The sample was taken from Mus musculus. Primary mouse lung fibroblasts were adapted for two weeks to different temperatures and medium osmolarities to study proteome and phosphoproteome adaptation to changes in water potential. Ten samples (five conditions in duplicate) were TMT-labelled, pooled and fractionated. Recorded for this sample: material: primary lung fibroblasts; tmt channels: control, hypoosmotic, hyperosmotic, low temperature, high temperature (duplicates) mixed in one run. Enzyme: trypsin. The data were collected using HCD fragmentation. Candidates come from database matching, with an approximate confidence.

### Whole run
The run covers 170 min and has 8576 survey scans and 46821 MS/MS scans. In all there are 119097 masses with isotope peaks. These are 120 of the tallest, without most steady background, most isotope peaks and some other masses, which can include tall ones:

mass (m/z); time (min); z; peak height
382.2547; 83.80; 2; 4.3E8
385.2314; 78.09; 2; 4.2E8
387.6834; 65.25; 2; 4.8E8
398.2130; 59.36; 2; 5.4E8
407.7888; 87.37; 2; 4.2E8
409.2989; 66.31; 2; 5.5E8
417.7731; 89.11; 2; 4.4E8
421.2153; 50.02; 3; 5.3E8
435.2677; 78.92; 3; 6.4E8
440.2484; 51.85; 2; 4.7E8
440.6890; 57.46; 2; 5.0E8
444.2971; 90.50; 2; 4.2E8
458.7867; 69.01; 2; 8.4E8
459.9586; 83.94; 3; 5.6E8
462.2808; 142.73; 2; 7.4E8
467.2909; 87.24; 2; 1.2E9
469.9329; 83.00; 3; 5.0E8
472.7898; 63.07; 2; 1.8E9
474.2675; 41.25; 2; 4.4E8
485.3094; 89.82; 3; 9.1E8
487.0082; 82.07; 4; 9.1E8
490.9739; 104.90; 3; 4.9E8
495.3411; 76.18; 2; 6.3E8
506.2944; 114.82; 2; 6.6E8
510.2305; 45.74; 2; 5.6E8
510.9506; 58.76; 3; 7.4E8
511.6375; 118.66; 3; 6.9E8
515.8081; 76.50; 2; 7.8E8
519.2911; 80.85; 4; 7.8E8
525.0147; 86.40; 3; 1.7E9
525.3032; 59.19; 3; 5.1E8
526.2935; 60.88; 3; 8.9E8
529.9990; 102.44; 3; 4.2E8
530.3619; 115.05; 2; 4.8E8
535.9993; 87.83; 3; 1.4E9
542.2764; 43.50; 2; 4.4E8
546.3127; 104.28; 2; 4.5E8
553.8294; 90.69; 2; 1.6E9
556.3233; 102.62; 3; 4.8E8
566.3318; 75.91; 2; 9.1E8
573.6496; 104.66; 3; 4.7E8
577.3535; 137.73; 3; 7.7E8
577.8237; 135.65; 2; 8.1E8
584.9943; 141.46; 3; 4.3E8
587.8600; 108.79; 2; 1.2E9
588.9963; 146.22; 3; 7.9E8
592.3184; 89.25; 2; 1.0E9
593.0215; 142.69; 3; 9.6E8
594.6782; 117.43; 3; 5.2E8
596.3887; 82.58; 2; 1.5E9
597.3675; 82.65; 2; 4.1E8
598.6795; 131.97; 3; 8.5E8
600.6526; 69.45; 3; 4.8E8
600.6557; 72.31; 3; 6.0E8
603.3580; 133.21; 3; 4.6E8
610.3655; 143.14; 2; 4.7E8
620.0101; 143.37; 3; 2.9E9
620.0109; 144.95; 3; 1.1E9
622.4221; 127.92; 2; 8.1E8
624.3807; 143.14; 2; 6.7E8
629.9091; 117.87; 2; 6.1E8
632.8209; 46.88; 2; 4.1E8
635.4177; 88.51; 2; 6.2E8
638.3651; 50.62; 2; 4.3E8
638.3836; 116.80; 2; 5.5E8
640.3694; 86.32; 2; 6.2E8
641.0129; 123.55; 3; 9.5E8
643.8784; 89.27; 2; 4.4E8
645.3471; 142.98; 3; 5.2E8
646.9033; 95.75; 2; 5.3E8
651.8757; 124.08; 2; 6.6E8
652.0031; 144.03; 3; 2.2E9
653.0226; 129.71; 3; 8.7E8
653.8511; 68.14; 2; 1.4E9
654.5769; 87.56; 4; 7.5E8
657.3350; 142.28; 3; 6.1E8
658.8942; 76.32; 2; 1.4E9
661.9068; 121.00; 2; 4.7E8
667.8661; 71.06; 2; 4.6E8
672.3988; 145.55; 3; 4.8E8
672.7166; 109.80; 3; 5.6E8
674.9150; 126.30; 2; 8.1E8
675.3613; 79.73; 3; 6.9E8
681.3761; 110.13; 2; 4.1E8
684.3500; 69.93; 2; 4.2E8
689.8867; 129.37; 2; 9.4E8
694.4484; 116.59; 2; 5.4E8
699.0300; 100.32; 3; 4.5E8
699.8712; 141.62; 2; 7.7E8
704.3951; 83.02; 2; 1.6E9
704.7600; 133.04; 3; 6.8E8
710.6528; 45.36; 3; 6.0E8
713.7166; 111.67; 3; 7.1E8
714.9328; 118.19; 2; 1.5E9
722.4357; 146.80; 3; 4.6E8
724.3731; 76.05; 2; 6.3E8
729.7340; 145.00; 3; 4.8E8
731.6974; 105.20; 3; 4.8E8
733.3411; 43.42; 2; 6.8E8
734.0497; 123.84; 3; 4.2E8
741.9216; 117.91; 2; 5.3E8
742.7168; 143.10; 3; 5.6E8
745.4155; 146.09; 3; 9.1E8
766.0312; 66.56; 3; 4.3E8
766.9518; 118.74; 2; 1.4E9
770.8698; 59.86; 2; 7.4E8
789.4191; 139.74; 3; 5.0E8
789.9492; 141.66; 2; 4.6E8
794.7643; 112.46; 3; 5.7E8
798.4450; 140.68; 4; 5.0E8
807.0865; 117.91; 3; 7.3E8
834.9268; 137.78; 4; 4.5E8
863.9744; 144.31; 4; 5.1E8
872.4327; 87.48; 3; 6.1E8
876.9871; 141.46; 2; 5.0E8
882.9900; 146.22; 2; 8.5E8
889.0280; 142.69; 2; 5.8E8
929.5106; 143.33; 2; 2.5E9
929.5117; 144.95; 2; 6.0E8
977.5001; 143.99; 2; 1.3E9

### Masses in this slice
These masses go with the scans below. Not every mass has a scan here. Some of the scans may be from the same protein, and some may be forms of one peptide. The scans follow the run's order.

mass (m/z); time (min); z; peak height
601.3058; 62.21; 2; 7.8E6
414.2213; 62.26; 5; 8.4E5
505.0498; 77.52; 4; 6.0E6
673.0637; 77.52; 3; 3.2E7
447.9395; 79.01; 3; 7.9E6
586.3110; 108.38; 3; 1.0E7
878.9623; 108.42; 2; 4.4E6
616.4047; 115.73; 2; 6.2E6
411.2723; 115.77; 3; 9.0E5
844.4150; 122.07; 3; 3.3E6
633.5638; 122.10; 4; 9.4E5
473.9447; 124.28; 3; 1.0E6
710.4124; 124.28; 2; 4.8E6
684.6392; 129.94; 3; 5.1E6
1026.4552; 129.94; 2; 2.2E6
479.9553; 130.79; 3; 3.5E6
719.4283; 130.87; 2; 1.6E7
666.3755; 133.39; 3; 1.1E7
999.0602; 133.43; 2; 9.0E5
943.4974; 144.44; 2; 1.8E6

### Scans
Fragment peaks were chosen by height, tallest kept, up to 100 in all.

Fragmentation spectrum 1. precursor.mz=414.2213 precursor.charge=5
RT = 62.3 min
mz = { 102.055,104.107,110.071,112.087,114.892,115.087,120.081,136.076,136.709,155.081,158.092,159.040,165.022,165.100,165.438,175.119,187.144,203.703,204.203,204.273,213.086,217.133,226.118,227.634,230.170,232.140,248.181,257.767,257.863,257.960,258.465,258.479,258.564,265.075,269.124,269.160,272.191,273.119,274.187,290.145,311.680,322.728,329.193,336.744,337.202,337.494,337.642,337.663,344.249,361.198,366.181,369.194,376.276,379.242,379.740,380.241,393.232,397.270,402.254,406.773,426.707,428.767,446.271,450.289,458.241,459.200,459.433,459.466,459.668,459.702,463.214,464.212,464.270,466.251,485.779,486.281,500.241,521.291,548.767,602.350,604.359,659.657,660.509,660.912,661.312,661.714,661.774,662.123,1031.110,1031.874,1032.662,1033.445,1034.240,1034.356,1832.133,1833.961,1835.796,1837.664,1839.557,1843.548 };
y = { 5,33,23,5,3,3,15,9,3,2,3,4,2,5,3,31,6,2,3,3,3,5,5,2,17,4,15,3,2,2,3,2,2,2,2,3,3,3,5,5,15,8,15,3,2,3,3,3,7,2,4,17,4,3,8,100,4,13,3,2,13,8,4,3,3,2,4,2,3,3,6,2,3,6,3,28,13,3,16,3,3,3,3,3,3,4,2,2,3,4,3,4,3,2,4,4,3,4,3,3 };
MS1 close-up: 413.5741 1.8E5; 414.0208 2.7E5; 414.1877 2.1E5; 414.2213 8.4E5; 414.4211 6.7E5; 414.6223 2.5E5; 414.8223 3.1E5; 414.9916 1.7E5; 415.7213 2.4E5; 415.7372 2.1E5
Assignments:
175.119  y1
232.140  y2
329.193  y3
165.100  y3²⁺
466.251  y4
311.680  y5²⁺
369.194  y6²⁺
426.707  y7²⁺
500.241  y8²⁺
548.767  y9²⁺
366.181  y9³⁺
322.728  b2²⁺
380.241  b3²⁺
428.767  b4²⁺
486.281  b5²⁺
158.092  y1-NH3
155.081  internal PG
213.086  internal DP
110.071  immonium H
112.087  immonium R-NH3
120.081  immonium F
230.170  cleaved tag
Proposed peptide: [TMT6plex]-K[TMT6plex]GDPDPFDDRHPGR - 99%
From: DDB1- and CUL4-associated factor 1 (Dcaf1, Q80TR8)

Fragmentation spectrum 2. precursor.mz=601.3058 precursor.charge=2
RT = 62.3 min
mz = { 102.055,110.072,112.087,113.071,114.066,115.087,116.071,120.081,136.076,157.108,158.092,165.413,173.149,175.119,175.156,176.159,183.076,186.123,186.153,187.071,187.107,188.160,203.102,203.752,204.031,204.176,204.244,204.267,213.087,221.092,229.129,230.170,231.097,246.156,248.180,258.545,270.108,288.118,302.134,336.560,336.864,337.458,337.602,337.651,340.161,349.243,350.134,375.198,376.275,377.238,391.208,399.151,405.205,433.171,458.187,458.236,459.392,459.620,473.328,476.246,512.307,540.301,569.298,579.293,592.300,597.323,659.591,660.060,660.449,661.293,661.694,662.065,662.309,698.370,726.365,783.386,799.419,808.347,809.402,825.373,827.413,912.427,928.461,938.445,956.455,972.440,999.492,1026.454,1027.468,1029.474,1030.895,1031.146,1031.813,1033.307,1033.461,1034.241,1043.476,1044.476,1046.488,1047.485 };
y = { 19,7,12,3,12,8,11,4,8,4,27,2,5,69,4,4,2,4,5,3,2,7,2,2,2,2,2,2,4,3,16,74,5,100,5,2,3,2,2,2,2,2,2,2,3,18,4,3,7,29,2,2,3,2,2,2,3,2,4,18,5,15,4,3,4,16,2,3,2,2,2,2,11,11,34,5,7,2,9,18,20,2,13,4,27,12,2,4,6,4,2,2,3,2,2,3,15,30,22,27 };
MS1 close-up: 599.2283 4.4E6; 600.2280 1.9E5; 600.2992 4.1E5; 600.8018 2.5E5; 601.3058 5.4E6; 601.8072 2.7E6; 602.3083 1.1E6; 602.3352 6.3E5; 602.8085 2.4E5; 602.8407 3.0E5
Assignments:
175.119  y1
246.156  y2
375.198  y3
476.246  y4
662.309  y6
825.373  y7
377.238  b1
540.301  b2
597.323  b3
726.365  b4
827.413  b5
956.455  b6
157.108  y1-H2O
158.092  y1-NH3
229.129  y2-NH3
458.236  y4-H2O
808.347  y7-NH3
809.402  b5-H2O
938.445  b6-H2O
349.243  a1
512.307  a2
698.370  a4
799.419  a5
928.461  a6
592.300  precursor-H2O²⁺
187.071  internal GE
203.102  internal ET-CO
213.087  internal ET-H2O
221.092  internal YG
231.097  internal ET
270.108  internal GET-H2O
288.118  internal GET
302.134  internal TEA
350.134  internal YGE
102.055  immonium E
112.087  immonium R-NH3
120.081  immonium F
136.076  immonium Y
230.170  cleaved tag
Proposed peptide: [TMT6plex]-FYGETEAR - 99%
From: ATPase family gene 2 protein homolog A (Afg2a, Q3UMC0)

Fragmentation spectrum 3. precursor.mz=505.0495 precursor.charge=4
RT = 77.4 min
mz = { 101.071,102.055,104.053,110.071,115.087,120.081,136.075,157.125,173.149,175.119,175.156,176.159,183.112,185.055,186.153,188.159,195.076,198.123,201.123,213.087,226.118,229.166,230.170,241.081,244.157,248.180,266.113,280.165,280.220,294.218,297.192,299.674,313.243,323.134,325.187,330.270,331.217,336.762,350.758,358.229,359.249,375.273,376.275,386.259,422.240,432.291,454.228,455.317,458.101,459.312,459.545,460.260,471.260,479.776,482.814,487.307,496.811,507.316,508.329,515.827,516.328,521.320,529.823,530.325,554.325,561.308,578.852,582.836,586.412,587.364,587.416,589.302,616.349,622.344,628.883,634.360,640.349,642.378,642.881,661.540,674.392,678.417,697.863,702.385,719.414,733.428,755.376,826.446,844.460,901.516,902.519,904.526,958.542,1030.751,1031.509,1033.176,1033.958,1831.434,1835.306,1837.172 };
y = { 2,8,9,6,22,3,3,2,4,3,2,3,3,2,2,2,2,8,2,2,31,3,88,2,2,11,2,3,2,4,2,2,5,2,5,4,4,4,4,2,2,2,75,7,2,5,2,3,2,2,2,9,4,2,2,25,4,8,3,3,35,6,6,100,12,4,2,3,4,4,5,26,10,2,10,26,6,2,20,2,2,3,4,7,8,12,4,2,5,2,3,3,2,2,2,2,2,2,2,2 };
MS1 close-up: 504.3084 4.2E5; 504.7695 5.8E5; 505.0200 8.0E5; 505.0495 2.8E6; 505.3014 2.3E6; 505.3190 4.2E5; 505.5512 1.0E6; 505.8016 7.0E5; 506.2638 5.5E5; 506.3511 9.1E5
Assignments:
376.275  y1
634.360  y3
733.428  y4
958.542  y6
479.776  y6²⁺
331.217  b1
460.260  b2
589.302  b3
702.385  b4
530.325  b5²⁺
578.852  b6²⁺
642.881  b7²⁺
359.249  y1-NH3
487.307  y2-H2O
244.157  y2-H2O²⁺
616.349  y3-H2O
844.460  y5-NH3
422.240  y5-H2O²⁺
471.260  y6-NH3²⁺
521.320  b5-H2O²⁺
561.308  a3
674.392  a4
198.123  internal PQ-CO
226.118  internal PQ
325.187  internal PQV
454.228  internal PQVE
455.317  internal K[TMT6plex]P
101.071  immonium Q
102.055  immonium E
230.170  cleaved tag
Proposed peptide: [TMT6plex]-TEELK[TMT6plex]PQVEEK[TMT6plex] - 99%
From: Ras GTPase-activating protein-binding protein 2 (G3bp2, P97379)

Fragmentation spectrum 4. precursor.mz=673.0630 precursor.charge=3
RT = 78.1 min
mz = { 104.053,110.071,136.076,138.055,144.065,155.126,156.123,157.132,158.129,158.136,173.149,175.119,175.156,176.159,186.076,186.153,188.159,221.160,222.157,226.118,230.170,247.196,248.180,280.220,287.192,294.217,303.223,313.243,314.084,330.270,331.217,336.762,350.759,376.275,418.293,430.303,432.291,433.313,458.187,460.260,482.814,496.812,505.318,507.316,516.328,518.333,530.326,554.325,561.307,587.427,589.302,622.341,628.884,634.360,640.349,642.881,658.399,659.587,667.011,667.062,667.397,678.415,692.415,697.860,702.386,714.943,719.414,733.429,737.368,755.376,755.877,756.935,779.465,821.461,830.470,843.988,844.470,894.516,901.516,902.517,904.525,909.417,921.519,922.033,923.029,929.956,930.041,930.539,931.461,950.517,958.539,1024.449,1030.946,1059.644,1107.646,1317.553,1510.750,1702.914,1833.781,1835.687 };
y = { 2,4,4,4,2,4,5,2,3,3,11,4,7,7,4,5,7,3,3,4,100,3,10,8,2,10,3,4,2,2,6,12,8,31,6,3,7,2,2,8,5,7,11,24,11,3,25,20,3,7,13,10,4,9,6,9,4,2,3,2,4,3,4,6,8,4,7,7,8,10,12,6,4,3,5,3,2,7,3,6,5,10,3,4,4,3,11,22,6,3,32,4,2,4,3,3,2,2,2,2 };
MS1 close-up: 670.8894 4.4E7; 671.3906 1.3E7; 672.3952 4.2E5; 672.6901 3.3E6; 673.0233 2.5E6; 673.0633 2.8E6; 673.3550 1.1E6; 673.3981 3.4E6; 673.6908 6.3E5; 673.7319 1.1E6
Same neutral mass as scan 3, at another charge. Recurring here: scan 3's b3, b4, b5²⁺, b7²⁺, y1, y3, y4 and y6.
Assignments:
376.275  y1
505.318  y2
634.360  y3
733.429  y4
958.539  y6
658.399  y7²⁺
714.943  y8²⁺
779.465  y9²⁺
843.988  y10²⁺
331.217  b1
460.260  b2
589.302  b3
702.386  b4
1059.644  b5
530.326  b5²⁺
642.881  b7²⁺
692.415  b8²⁺
756.935  b9²⁺
821.461  b10²⁺
303.223  a1
561.307  a3
667.062  precursor-H2O³⁺
230.170  cleaved tag
667.397  precursor-H2O³⁺+i
Proposed peptide: [TMT6plex]-TEELK[TMT6plex]PQVEEK[TMT6plex] - 99%
From: Ras GTPase-activating protein-binding protein 2 (G3bp2, P97379)
Probably co-isolated: [TMT6plex]-K[TMT6plex]IYEDGDDDMK[TMT6plex] (3+, m/z 672.69): y2 507.316, y3 622.341, y4 737.368, y6 909.417, y7 1024.449, b5 1107.646

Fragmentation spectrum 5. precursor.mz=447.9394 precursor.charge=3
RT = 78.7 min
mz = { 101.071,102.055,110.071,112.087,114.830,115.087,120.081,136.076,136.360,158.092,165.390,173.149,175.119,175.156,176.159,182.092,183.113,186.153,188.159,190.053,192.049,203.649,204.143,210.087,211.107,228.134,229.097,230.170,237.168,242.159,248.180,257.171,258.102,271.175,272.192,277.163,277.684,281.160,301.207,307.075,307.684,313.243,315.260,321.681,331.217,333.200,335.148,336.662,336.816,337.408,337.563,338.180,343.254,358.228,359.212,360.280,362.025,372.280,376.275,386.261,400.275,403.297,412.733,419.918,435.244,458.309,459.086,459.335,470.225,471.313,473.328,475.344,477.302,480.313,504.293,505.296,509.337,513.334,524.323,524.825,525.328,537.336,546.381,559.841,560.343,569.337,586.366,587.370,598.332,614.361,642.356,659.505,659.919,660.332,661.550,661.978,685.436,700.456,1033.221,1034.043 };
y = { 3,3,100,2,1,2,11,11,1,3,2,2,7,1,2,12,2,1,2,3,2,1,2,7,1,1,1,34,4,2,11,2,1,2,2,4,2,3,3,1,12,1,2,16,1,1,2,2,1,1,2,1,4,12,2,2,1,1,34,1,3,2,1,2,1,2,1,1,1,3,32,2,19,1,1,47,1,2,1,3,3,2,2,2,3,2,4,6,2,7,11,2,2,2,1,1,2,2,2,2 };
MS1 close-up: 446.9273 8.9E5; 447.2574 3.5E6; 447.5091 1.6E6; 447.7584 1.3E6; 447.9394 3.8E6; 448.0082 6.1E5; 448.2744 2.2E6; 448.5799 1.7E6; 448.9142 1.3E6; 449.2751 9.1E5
Assignments:
376.275  y1
473.328  y2
237.168  y2²⁺
587.370  y3
700.456  y4
301.207  b1
358.228  b2
505.296  b3
642.356  b4
321.681  b4²⁺
435.244  b6²⁺
477.302  a3
614.361  a4
228.134  internal LN
110.071  immonium H
120.081  immonium F
230.170  cleaved tag
Proposed peptide: [TMT6plex]-AGFHLNPK[TMT6plex] - 99%
From: Granule associated Rac and RHOG effector 1 (Garre1, Q8C5X1)

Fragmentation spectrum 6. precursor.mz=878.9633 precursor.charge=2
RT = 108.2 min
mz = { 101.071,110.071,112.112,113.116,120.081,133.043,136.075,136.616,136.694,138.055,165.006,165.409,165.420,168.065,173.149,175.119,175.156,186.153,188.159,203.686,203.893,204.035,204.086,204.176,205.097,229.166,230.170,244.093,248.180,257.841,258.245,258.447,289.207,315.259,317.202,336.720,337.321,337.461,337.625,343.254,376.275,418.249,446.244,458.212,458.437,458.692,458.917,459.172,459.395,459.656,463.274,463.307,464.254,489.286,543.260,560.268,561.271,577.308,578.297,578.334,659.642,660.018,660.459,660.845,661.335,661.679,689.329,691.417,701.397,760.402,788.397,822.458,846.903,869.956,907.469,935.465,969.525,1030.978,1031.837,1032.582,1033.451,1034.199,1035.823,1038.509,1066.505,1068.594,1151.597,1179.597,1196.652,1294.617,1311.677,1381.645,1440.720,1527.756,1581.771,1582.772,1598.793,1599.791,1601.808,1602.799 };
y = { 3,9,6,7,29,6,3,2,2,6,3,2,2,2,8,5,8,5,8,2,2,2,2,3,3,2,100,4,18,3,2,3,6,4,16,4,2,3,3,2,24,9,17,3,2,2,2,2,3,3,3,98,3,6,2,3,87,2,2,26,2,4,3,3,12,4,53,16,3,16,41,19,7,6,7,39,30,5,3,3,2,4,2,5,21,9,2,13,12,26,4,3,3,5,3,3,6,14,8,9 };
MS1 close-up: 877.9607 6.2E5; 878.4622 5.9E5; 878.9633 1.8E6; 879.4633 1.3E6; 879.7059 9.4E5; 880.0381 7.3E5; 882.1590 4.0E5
Assignments:
376.275  y1
463.307  y2
578.334  y3
691.417  y4
822.458  y5
969.525  y6
1068.594  y7
1196.652  y8
1311.677  y9
1440.720  y10
317.202  b1
446.244  b2
561.271  b3
689.329  b4
788.397  b5
935.465  b6
1066.505  b7
1179.597  b8
1294.617  b9
1381.645  b10
543.260  b3-H2O
289.207  a1
418.249  a2
661.335  a4
760.402  a5
907.469  a6
1038.509  a7
1151.597  a8
869.956  precursor-H2O²⁺
244.093  internal DQ
101.071  immonium Q
120.081  immonium F
230.170  cleaved tag
Proposed peptide: [TMT6plex]-SEDQVFMIDSK[TMT6plex] - 99%
From: Semaphorin-3C (Sema3c, Q62181)

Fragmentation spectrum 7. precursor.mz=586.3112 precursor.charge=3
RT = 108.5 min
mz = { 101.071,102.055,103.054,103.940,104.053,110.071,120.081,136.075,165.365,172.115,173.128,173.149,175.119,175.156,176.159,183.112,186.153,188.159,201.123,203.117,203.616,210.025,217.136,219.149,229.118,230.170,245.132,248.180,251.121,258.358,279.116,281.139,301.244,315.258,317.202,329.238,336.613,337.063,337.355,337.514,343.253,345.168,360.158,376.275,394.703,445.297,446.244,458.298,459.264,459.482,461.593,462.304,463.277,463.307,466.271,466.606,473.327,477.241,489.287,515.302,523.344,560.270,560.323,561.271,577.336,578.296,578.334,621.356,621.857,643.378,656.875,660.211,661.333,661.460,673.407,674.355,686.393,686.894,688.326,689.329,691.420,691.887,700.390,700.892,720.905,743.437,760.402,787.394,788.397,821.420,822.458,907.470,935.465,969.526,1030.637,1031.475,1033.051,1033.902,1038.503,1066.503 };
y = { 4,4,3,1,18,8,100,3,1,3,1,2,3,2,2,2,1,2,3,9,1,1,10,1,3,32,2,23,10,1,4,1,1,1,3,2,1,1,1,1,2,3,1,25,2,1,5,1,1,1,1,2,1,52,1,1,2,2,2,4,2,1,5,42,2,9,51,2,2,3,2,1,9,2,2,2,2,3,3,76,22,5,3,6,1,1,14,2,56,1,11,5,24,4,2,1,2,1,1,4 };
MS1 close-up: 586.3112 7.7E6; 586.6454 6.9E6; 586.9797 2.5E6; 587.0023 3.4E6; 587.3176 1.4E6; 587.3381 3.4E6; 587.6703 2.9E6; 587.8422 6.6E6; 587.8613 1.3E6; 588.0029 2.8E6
The same neutral mass as scan 6, in a different charge state and at about the same time. The peaks in common include that scan's b6, b7, y1, y2, y3, y4, y5 and y6.
Assignments:
376.275  y1
463.307  y2
578.334  y3
691.420  y4
822.458  y5
969.526  y6
317.202  b1
446.244  b2
561.271  b3
689.329  b4
788.397  b5
935.465  b6
1066.503  b7
445.297  y2-H2O
560.323  y3-H2O
673.407  y4-H2O
661.333  a4
760.402  a5
907.470  a6
201.123  internal ID-CO
217.136  internal MI-CO
229.118  internal ID
245.132  internal MI
251.121  internal FM-CO
279.116  internal FM
360.158  internal MID
101.071  immonium Q
102.055  immonium E
104.053  immonium M
120.081  immonium F
230.170  cleaved tag
Proposed peptide: [TMT6plex]-SEDQVFMIDSK[TMT6plex] - 99%
From: Semaphorin-3C (Sema3c, Q62181)

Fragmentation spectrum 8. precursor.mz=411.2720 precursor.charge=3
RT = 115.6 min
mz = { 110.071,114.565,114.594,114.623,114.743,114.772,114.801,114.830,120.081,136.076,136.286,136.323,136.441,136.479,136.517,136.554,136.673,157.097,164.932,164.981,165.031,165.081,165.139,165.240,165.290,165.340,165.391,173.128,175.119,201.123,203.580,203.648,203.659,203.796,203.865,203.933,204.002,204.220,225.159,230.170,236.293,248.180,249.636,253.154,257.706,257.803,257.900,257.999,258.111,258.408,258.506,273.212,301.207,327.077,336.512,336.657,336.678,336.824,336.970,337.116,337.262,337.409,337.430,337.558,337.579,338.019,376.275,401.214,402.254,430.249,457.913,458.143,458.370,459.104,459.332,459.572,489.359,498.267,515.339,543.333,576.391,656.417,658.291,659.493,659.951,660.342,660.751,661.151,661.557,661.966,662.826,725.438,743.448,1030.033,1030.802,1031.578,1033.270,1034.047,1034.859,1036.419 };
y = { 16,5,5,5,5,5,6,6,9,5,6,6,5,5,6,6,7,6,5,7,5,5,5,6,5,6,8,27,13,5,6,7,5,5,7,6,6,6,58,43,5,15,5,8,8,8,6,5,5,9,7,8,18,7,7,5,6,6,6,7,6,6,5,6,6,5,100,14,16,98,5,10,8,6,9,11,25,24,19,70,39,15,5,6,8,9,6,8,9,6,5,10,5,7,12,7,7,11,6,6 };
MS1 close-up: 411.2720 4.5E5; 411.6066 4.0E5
Assignments:
376.275  y1
489.359  y2
576.391  y3
301.207  b1
430.249  b2
543.333  b3
656.417  b4
743.448  b5
725.438  b5-H2O
273.212  a1
402.254  a2
515.339  a3
230.170  cleaved tag
Proposed peptide: [TMT6plex]-AELLSLK[TMT6plex] - 95%
From: Nuclear factor interleukin-3-regulated protein (Nfil3, O08750)

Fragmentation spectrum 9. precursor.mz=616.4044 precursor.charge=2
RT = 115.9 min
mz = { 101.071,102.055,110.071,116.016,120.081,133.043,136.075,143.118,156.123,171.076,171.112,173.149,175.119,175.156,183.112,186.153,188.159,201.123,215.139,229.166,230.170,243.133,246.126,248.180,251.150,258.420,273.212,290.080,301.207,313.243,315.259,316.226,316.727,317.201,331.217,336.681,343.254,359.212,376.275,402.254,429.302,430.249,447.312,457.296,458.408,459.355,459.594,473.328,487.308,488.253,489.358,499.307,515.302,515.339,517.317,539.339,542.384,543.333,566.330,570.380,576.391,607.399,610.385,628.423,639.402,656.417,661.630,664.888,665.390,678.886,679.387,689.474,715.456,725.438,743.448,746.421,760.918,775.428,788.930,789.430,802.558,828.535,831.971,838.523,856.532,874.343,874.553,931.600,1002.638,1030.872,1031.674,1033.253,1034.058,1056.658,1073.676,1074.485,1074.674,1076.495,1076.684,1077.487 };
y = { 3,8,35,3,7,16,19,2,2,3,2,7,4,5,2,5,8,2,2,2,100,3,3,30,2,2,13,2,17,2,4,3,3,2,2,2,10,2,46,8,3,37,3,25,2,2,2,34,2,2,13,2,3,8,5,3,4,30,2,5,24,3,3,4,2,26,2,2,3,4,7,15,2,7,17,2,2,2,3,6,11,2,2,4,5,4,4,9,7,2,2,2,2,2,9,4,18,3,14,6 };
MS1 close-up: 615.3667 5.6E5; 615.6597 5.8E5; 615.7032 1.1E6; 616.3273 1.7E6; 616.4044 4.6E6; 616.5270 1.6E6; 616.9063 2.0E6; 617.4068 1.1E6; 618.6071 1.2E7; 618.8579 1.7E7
Same neutral mass as scan 8, at another charge and at about the same time. The peaks in common include that scan's b1, b2, b3, b4, b5, y1, y2 and y3.
Assignments:
376.275  y1
489.358  y2
576.391  y3
689.474  y4
802.558  y5
931.600  y6
301.207  b1
430.249  b2
543.333  b3
656.417  b4
743.448  b5
856.532  b6
457.296  y6-H2O²⁺
725.438  b5-H2O
838.523  b6-H2O
273.212  a1
402.254  a2
515.339  a3
628.423  a4
715.456  a5
828.535  a6
607.399  precursor-H2O²⁺
102.055  immonium E
230.170  cleaved tag
Proposed peptide: [TMT6plex]-AELLSLK[TMT6plex] - 99%
From: Nuclear factor interleukin-3-regulated protein (Nfil3, O08750)

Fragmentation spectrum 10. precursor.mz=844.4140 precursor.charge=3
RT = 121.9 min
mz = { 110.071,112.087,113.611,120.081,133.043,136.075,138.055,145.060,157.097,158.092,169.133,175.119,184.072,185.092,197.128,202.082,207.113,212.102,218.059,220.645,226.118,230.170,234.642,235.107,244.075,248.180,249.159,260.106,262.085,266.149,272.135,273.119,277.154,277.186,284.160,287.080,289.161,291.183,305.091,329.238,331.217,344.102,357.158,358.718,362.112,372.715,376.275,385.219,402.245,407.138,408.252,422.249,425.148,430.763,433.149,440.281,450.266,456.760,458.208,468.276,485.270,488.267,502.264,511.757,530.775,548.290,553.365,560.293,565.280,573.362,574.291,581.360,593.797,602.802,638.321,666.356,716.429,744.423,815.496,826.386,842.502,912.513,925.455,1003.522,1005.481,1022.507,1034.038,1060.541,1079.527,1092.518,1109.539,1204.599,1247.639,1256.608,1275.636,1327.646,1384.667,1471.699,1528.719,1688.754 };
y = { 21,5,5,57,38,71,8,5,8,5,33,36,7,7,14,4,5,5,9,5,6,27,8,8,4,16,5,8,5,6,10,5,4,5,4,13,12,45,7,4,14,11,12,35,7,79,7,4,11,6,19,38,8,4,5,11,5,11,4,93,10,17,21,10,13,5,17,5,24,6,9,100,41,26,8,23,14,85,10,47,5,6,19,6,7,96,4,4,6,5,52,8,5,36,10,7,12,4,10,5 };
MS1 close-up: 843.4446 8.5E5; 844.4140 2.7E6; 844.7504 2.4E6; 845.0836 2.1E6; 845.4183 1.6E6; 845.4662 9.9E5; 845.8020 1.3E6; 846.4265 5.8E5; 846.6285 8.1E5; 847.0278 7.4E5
Assignments:
175.119  y1
289.161  y2
402.245  y3
666.356  y5
826.386  y6
925.455  y7
1022.507  y8
511.757  y8²⁺
1109.539  y9
1256.608  y10
1327.646  y11
1384.667  y12
1471.699  y13
1528.719  y14
1688.754  y15
331.217  b1
468.276  b2
234.642  b2²⁺
581.360  b3
291.183  b3²⁺
744.423  b4
372.715  b4²⁺
422.249  b5²⁺
1003.522  b6
502.264  b6²⁺
1060.541  b7
530.775  b7²⁺
574.291  b8²⁺
1204.599  b9
602.802  b9²⁺
1275.636  b10
638.321  b10²⁺
158.092  y1-NH3
272.135  y2-NH3
385.219  y3-NH3
1005.481  y8-NH3
1092.518  y9-NH3
450.266  b2-H2O
593.797  b9-H2O²⁺
440.281  a2
553.365  a3
716.429  a4
1247.639  a10
145.060  internal GS
157.097  internal SP-CO
169.133  internal PV-CO
184.072  internal GSG-H2O
185.092  internal SP
197.128  internal PV
202.082  internal GSG
207.113  internal FS-CO
218.059  internal C[Carbamidomethyl]G
235.107  internal FS
244.075  internal C[Carbamidomethyl]T-H2O
249.159  internal LY-CO
260.106  internal VC[Carbamidomethyl]
262.085  internal C[Carbamidomethyl]T
266.149  internal SPV-H2O
273.119  internal GSGA
277.154  internal LY
284.160  internal SPV
287.080  internal C[Carbamidomethyl]GS-H2O
305.091  internal C[Carbamidomethyl]GS
357.158  internal PVC[Carbamidomethyl]
362.112  internal C[Carbamidomethyl]GSG
407.138  internal C[Carbamidomethyl]TY-H2O
425.148  internal C[Carbamidomethyl]TY
458.208  internal PVC[Carbamidomethyl]T
110.071  immonium H
112.087  immonium R-NH3
120.081  immonium F
133.043  immonium C(cam)
136.075  immonium Y
230.170  cleaved tag
Proposed peptide: [TMT6plex]-THLYVC[Carbamidomethyl]GSGAFSPVC[Carbamidomethyl]TYLNR - 99%
From: Semaphorin-3C (Sema3c, Q62181)

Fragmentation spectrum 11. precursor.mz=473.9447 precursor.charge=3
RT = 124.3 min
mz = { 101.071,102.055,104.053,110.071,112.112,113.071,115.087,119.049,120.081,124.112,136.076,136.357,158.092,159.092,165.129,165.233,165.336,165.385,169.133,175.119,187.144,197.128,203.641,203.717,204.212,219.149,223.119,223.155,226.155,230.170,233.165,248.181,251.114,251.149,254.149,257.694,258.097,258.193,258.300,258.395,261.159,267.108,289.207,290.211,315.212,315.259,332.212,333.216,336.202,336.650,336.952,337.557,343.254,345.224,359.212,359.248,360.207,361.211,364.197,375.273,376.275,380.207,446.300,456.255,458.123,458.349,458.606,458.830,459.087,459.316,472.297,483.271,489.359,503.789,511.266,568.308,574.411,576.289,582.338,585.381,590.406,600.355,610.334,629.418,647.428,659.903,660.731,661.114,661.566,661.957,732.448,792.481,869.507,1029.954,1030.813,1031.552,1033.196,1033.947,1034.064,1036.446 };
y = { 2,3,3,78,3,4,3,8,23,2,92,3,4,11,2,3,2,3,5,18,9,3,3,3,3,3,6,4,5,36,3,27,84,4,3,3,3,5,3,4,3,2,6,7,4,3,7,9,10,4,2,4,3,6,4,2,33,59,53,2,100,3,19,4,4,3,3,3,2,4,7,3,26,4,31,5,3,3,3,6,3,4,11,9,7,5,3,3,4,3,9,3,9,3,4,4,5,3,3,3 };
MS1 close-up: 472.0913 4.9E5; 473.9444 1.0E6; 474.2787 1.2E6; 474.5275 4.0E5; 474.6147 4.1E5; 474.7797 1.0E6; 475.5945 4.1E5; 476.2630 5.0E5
Assignments:
376.275  y1
489.359  y2
590.406  y3
647.428  y4
251.114  b2
364.197  b3
511.266  b4
610.334  b5
359.248  y1-NH3
629.418  y4-H2O
315.212  y4-H2O²⁺
792.481  y5-H2O
223.119  a2
336.202  a3
483.271  a4
582.338  a5
223.155  internal HI-CO
233.165  internal IF-CO
251.149  internal HI
261.159  internal IF
110.071  immonium H
120.081  immonium F
136.076  immonium Y
230.170  cleaved tag
Proposed peptide: [Acetyl]-AHIFVYGTLK[TMT6plex] - 99%
From: Gamma-glutamylaminecyclotransferase (Ggact, Q923B0)

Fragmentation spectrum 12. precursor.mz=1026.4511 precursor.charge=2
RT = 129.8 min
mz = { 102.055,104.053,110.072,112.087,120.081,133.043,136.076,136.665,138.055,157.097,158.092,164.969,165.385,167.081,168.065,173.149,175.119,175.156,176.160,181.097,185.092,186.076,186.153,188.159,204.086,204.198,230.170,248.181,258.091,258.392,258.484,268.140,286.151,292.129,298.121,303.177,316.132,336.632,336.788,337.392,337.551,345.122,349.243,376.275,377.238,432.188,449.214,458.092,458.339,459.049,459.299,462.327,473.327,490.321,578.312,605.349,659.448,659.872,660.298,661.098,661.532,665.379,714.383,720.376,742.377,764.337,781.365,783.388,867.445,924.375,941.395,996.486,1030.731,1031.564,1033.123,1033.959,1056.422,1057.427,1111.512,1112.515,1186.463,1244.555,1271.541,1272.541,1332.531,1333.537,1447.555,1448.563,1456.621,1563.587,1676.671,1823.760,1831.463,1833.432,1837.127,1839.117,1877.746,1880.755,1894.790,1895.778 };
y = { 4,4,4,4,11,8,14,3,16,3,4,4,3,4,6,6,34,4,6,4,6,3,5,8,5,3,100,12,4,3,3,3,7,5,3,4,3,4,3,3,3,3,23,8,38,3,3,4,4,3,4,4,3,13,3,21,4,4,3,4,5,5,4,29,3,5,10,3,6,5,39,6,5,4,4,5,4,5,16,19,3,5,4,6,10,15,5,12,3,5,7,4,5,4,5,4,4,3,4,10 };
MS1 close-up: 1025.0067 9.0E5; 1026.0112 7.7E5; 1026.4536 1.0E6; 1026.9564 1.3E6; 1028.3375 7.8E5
Assignments:
175.119  y1
303.177  y2
781.365  y6
941.395  y7
1056.422  y8
1332.531  y10
1447.555  y11
377.238  b1
490.321  b2
605.349  b3
720.376  b4
867.445  b5
996.486  b6
1111.512  b7
1271.541  b8
158.092  y1-NH3
286.151  y2-NH3
449.214  y3-NH3
764.337  y6-NH3
924.375  y7-NH3
349.243  a1
462.327  a2
157.097  internal PS-CO
167.081  internal PS-H2O
185.092  internal PS
258.091  internal C[Carbamidomethyl]P
292.129  internal YQ
298.121  internal PSM-H2O
316.132  internal PSM
345.122  internal C[Carbamidomethyl]PS
102.055  immonium E
104.053  immonium M
112.087  immonium R-NH3
120.081  immonium F
133.043  immonium C(cam)
136.076  immonium Y
230.170  cleaved tag
1057.427  y8+i
1112.515  b7+i
1272.541  b8+i
1333.537  y10+i
Proposed peptide: [TMT6plex]-FLDDFEDC[Carbamidomethyl]PSMYQR - 99%
From: Gamma-glutamylaminecyclotransferase (Ggact, Q923B0)

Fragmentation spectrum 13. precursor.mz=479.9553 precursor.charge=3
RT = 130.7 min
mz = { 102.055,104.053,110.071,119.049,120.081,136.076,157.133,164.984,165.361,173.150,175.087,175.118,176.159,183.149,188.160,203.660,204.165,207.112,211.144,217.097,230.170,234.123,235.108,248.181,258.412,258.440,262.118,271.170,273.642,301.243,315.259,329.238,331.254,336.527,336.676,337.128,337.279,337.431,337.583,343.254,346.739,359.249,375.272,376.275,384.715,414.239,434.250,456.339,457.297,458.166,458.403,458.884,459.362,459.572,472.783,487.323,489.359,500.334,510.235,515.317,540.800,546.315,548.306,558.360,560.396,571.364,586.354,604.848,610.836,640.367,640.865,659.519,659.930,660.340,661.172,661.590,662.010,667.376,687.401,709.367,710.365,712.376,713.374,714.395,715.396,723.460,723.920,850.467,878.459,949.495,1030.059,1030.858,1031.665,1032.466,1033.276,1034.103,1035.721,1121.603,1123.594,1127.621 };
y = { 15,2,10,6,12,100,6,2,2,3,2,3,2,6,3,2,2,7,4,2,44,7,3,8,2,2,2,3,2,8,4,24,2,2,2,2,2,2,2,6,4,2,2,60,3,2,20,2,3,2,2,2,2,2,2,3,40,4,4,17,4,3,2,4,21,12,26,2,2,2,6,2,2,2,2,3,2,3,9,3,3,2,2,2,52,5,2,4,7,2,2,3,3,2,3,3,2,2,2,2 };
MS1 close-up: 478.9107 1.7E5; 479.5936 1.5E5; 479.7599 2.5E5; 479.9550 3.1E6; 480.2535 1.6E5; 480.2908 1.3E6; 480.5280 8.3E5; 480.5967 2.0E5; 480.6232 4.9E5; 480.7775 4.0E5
Assignments:
376.275  y1
489.359  y2
560.396  y3
723.460  y4
329.238  b1
515.317  b2
586.354  b3
715.396  b4
878.459  b5
949.495  b6
359.249  y1-NH3
301.243  a1
487.323  a2
558.360  a3
687.401  a4
850.467  a5
207.112  internal YA-CO
235.108  internal YA
102.055  immonium E
136.076  immonium Y
230.170  cleaved tag
Proposed peptide: [TMT6plex]-VWAEYALK[TMT6plex] - 99%
From: Pre-mRNA-processing-splicing factor 8 (Prpf8, Q99PV0)

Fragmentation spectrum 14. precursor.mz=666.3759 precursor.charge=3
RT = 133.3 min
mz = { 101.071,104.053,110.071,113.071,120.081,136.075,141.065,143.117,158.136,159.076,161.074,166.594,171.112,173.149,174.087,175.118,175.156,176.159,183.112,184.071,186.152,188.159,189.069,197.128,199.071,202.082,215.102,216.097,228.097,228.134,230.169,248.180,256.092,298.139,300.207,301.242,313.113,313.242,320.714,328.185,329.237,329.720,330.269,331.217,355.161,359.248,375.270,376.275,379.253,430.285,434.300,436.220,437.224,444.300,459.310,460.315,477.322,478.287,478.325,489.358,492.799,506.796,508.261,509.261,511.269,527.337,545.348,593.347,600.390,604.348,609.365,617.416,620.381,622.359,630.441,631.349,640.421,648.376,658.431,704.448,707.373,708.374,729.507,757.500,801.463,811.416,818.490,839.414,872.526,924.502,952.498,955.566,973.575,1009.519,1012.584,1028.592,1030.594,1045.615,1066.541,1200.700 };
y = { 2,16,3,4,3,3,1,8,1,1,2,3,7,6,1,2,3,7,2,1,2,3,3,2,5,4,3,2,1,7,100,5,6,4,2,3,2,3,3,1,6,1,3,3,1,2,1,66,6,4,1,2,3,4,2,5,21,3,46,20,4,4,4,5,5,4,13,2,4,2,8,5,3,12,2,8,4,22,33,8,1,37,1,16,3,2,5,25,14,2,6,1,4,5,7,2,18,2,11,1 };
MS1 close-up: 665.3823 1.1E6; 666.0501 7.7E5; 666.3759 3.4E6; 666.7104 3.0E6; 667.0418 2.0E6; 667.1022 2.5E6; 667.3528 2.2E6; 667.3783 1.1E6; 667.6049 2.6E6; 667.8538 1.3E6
Assignments:
376.275  y1
489.358  y2
617.416  y3
704.448  y4
818.490  y5
1045.615  y8
329.237  b1
430.285  b2
593.347  b3
708.374  b4
839.414  b5
952.498  b6
1009.519  b7
1066.541  b8
359.248  y1-NH3
600.390  y3-NH3
801.463  y5-NH3
1028.592  y8-NH3
301.242  a1
811.416  a5
924.502  a6
228.134  internal IGG
101.071  immonium Q
104.053  immonium M
136.075  immonium Y
230.169  cleaved tag
Proposed peptide: [TMT6plex]-VTYDMIGGLNSQLK[TMT6plex] - 99%
From: ATPase family gene 2 protein homolog A (Afg2a, Q3UMC0)

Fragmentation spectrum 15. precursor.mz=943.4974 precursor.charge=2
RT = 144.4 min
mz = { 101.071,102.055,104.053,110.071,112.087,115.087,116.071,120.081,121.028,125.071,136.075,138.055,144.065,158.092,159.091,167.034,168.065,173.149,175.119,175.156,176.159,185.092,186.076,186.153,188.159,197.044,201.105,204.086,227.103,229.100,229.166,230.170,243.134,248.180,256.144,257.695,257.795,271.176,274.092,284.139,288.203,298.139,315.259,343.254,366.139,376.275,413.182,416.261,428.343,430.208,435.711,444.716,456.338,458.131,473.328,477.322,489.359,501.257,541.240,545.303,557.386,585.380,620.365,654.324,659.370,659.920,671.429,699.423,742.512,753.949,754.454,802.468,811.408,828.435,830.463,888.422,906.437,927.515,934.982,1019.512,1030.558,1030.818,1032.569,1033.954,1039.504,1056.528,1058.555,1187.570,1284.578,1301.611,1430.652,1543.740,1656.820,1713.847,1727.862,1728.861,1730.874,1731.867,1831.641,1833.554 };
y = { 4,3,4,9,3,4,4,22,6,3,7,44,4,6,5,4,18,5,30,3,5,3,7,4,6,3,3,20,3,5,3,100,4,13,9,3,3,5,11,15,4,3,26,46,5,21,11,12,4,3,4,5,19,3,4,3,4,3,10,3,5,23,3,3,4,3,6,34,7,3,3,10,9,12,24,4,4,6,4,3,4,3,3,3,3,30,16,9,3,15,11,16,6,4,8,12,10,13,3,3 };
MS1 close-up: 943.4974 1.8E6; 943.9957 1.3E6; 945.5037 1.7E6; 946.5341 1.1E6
Assignments:
175.119  y1
288.203  y2
416.261  y3
545.303  y4
828.435  y6
1056.528  y8
1187.570  y9
1301.611  y10
1430.652  y11
1543.740  y12
343.254  b1
456.338  b2
585.380  b3
699.423  b4
830.463  b5
927.515  b6
1058.555  b7
158.092  y1-NH3
271.176  y2-NH3
811.408  y6-NH3
1039.504  y8-NH3
1284.578  y10-NH3
315.259  a1
428.343  a2
557.386  a3
671.429  a4
802.468  a5
1030.558  a7
934.982  precursor-NH3²⁺
201.105  internal MP-CO
229.100  internal MP
243.134  internal LE
256.144  internal PW-CO
284.139  internal PW
413.182  internal PWE
541.240  internal PWEQ
654.324  internal PWEQI
101.071  immonium Q
102.055  immonium E
104.053  immonium M
112.087  immonium R-NH3
159.091  immonium W
230.170  cleaved tag
Proposed peptide: [TMT6plex]-LLENMPMPWEQIR - 99%
From: Pre-mRNA-processing-splicing factor 8 (Prpf8, Q99PV0)

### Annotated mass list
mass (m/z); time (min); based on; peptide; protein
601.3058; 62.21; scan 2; [TMT6plex]-FYGETEAR; Afg2a
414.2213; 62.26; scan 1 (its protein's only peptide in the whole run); [TMT6plex]-K[TMT6plex]GDPDPFDDRHPGR; Dcaf1 (rests on one peptide)
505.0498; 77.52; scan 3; [TMT6plex]-TEELK[TMT6plex]PQVEEK[TMT6plex]; G3bp2
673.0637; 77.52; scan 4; [TMT6plex]-TEELK[TMT6plex]PQVEEK[TMT6plex]; G3bp2
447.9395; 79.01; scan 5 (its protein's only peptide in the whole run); [TMT6plex]-AGFHLNPK[TMT6plex]; Garre1 (rests on one peptide)
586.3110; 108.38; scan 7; [TMT6plex]-SEDQVFMIDSK[TMT6plex]; Sema3c
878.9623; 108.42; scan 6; [TMT6plex]-SEDQVFMIDSK[TMT6plex]; Sema3c
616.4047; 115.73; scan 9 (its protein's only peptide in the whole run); [TMT6plex]-AELLSLK[TMT6plex]; Nfil3 (rests on one peptide)
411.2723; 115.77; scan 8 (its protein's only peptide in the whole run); [TMT6plex]-AELLSLK[TMT6plex]; Nfil3 (rests on one peptide)
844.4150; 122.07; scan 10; [TMT6plex]-THLYVC[Carbamidomethyl]GSGAFSPVC[Carbamidomethyl]TYLNR; Sema3c
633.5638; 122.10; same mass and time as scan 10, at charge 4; [TMT6plex]-THLYVC[Carbamidomethyl]GSGAFSPVC[Carbamidomethyl]TYLNR; Sema3c
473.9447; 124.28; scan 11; [Acetyl]-AHIFVYGTLK[TMT6plex]; Ggact
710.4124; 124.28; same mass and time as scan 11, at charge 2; [Acetyl]-AHIFVYGTLK[TMT6plex]; Ggact
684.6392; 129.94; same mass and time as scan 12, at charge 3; [TMT6plex]-FLDDFEDC[Carbamidomethyl]PSMYQR; Ggact
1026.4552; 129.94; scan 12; [TMT6plex]-FLDDFEDC[Carbamidomethyl]PSMYQR; Ggact
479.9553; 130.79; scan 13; [TMT6plex]-VWAEYALK[TMT6plex]; Prpf8
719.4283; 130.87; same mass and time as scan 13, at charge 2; [TMT6plex]-VWAEYALK[TMT6plex]; Prpf8
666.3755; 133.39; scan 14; [TMT6plex]-VTYDMIGGLNSQLK[TMT6plex]; Afg2a
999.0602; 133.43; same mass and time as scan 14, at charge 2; [TMT6plex]-VTYDMIGGLNSQLK[TMT6plex]; Afg2a
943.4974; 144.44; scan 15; [TMT6plex]-LLENMPMPWEQIR; Prpf8

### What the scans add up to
- Scans 2 and 14: 2 peptides of ATPase family gene 2 protein homolog A (Afg2a, Q3UMC0). These scans cover residues 350-363 and 427-434 of its 893 residues.
- Scans 6, 7 and 10: 2 peptides of Semaphorin-3C (Sema3c, Q62181). These scans cover residues 125-144 and 148-158 of its 751 residues.
- Scans 11 and 12: 2 peptides of Gamma-glutamylaminecyclotransferase (Ggact, Q923B0). These scans cover residues 2-11 and 77-90 of its 149 residues.
- Scans 13 and 15: 2 peptides of Pre-mRNA-processing-splicing factor 8 (Prpf8, Q99PV0). These scans cover residues 102-114 and 1385-1392 of its 2335 residues.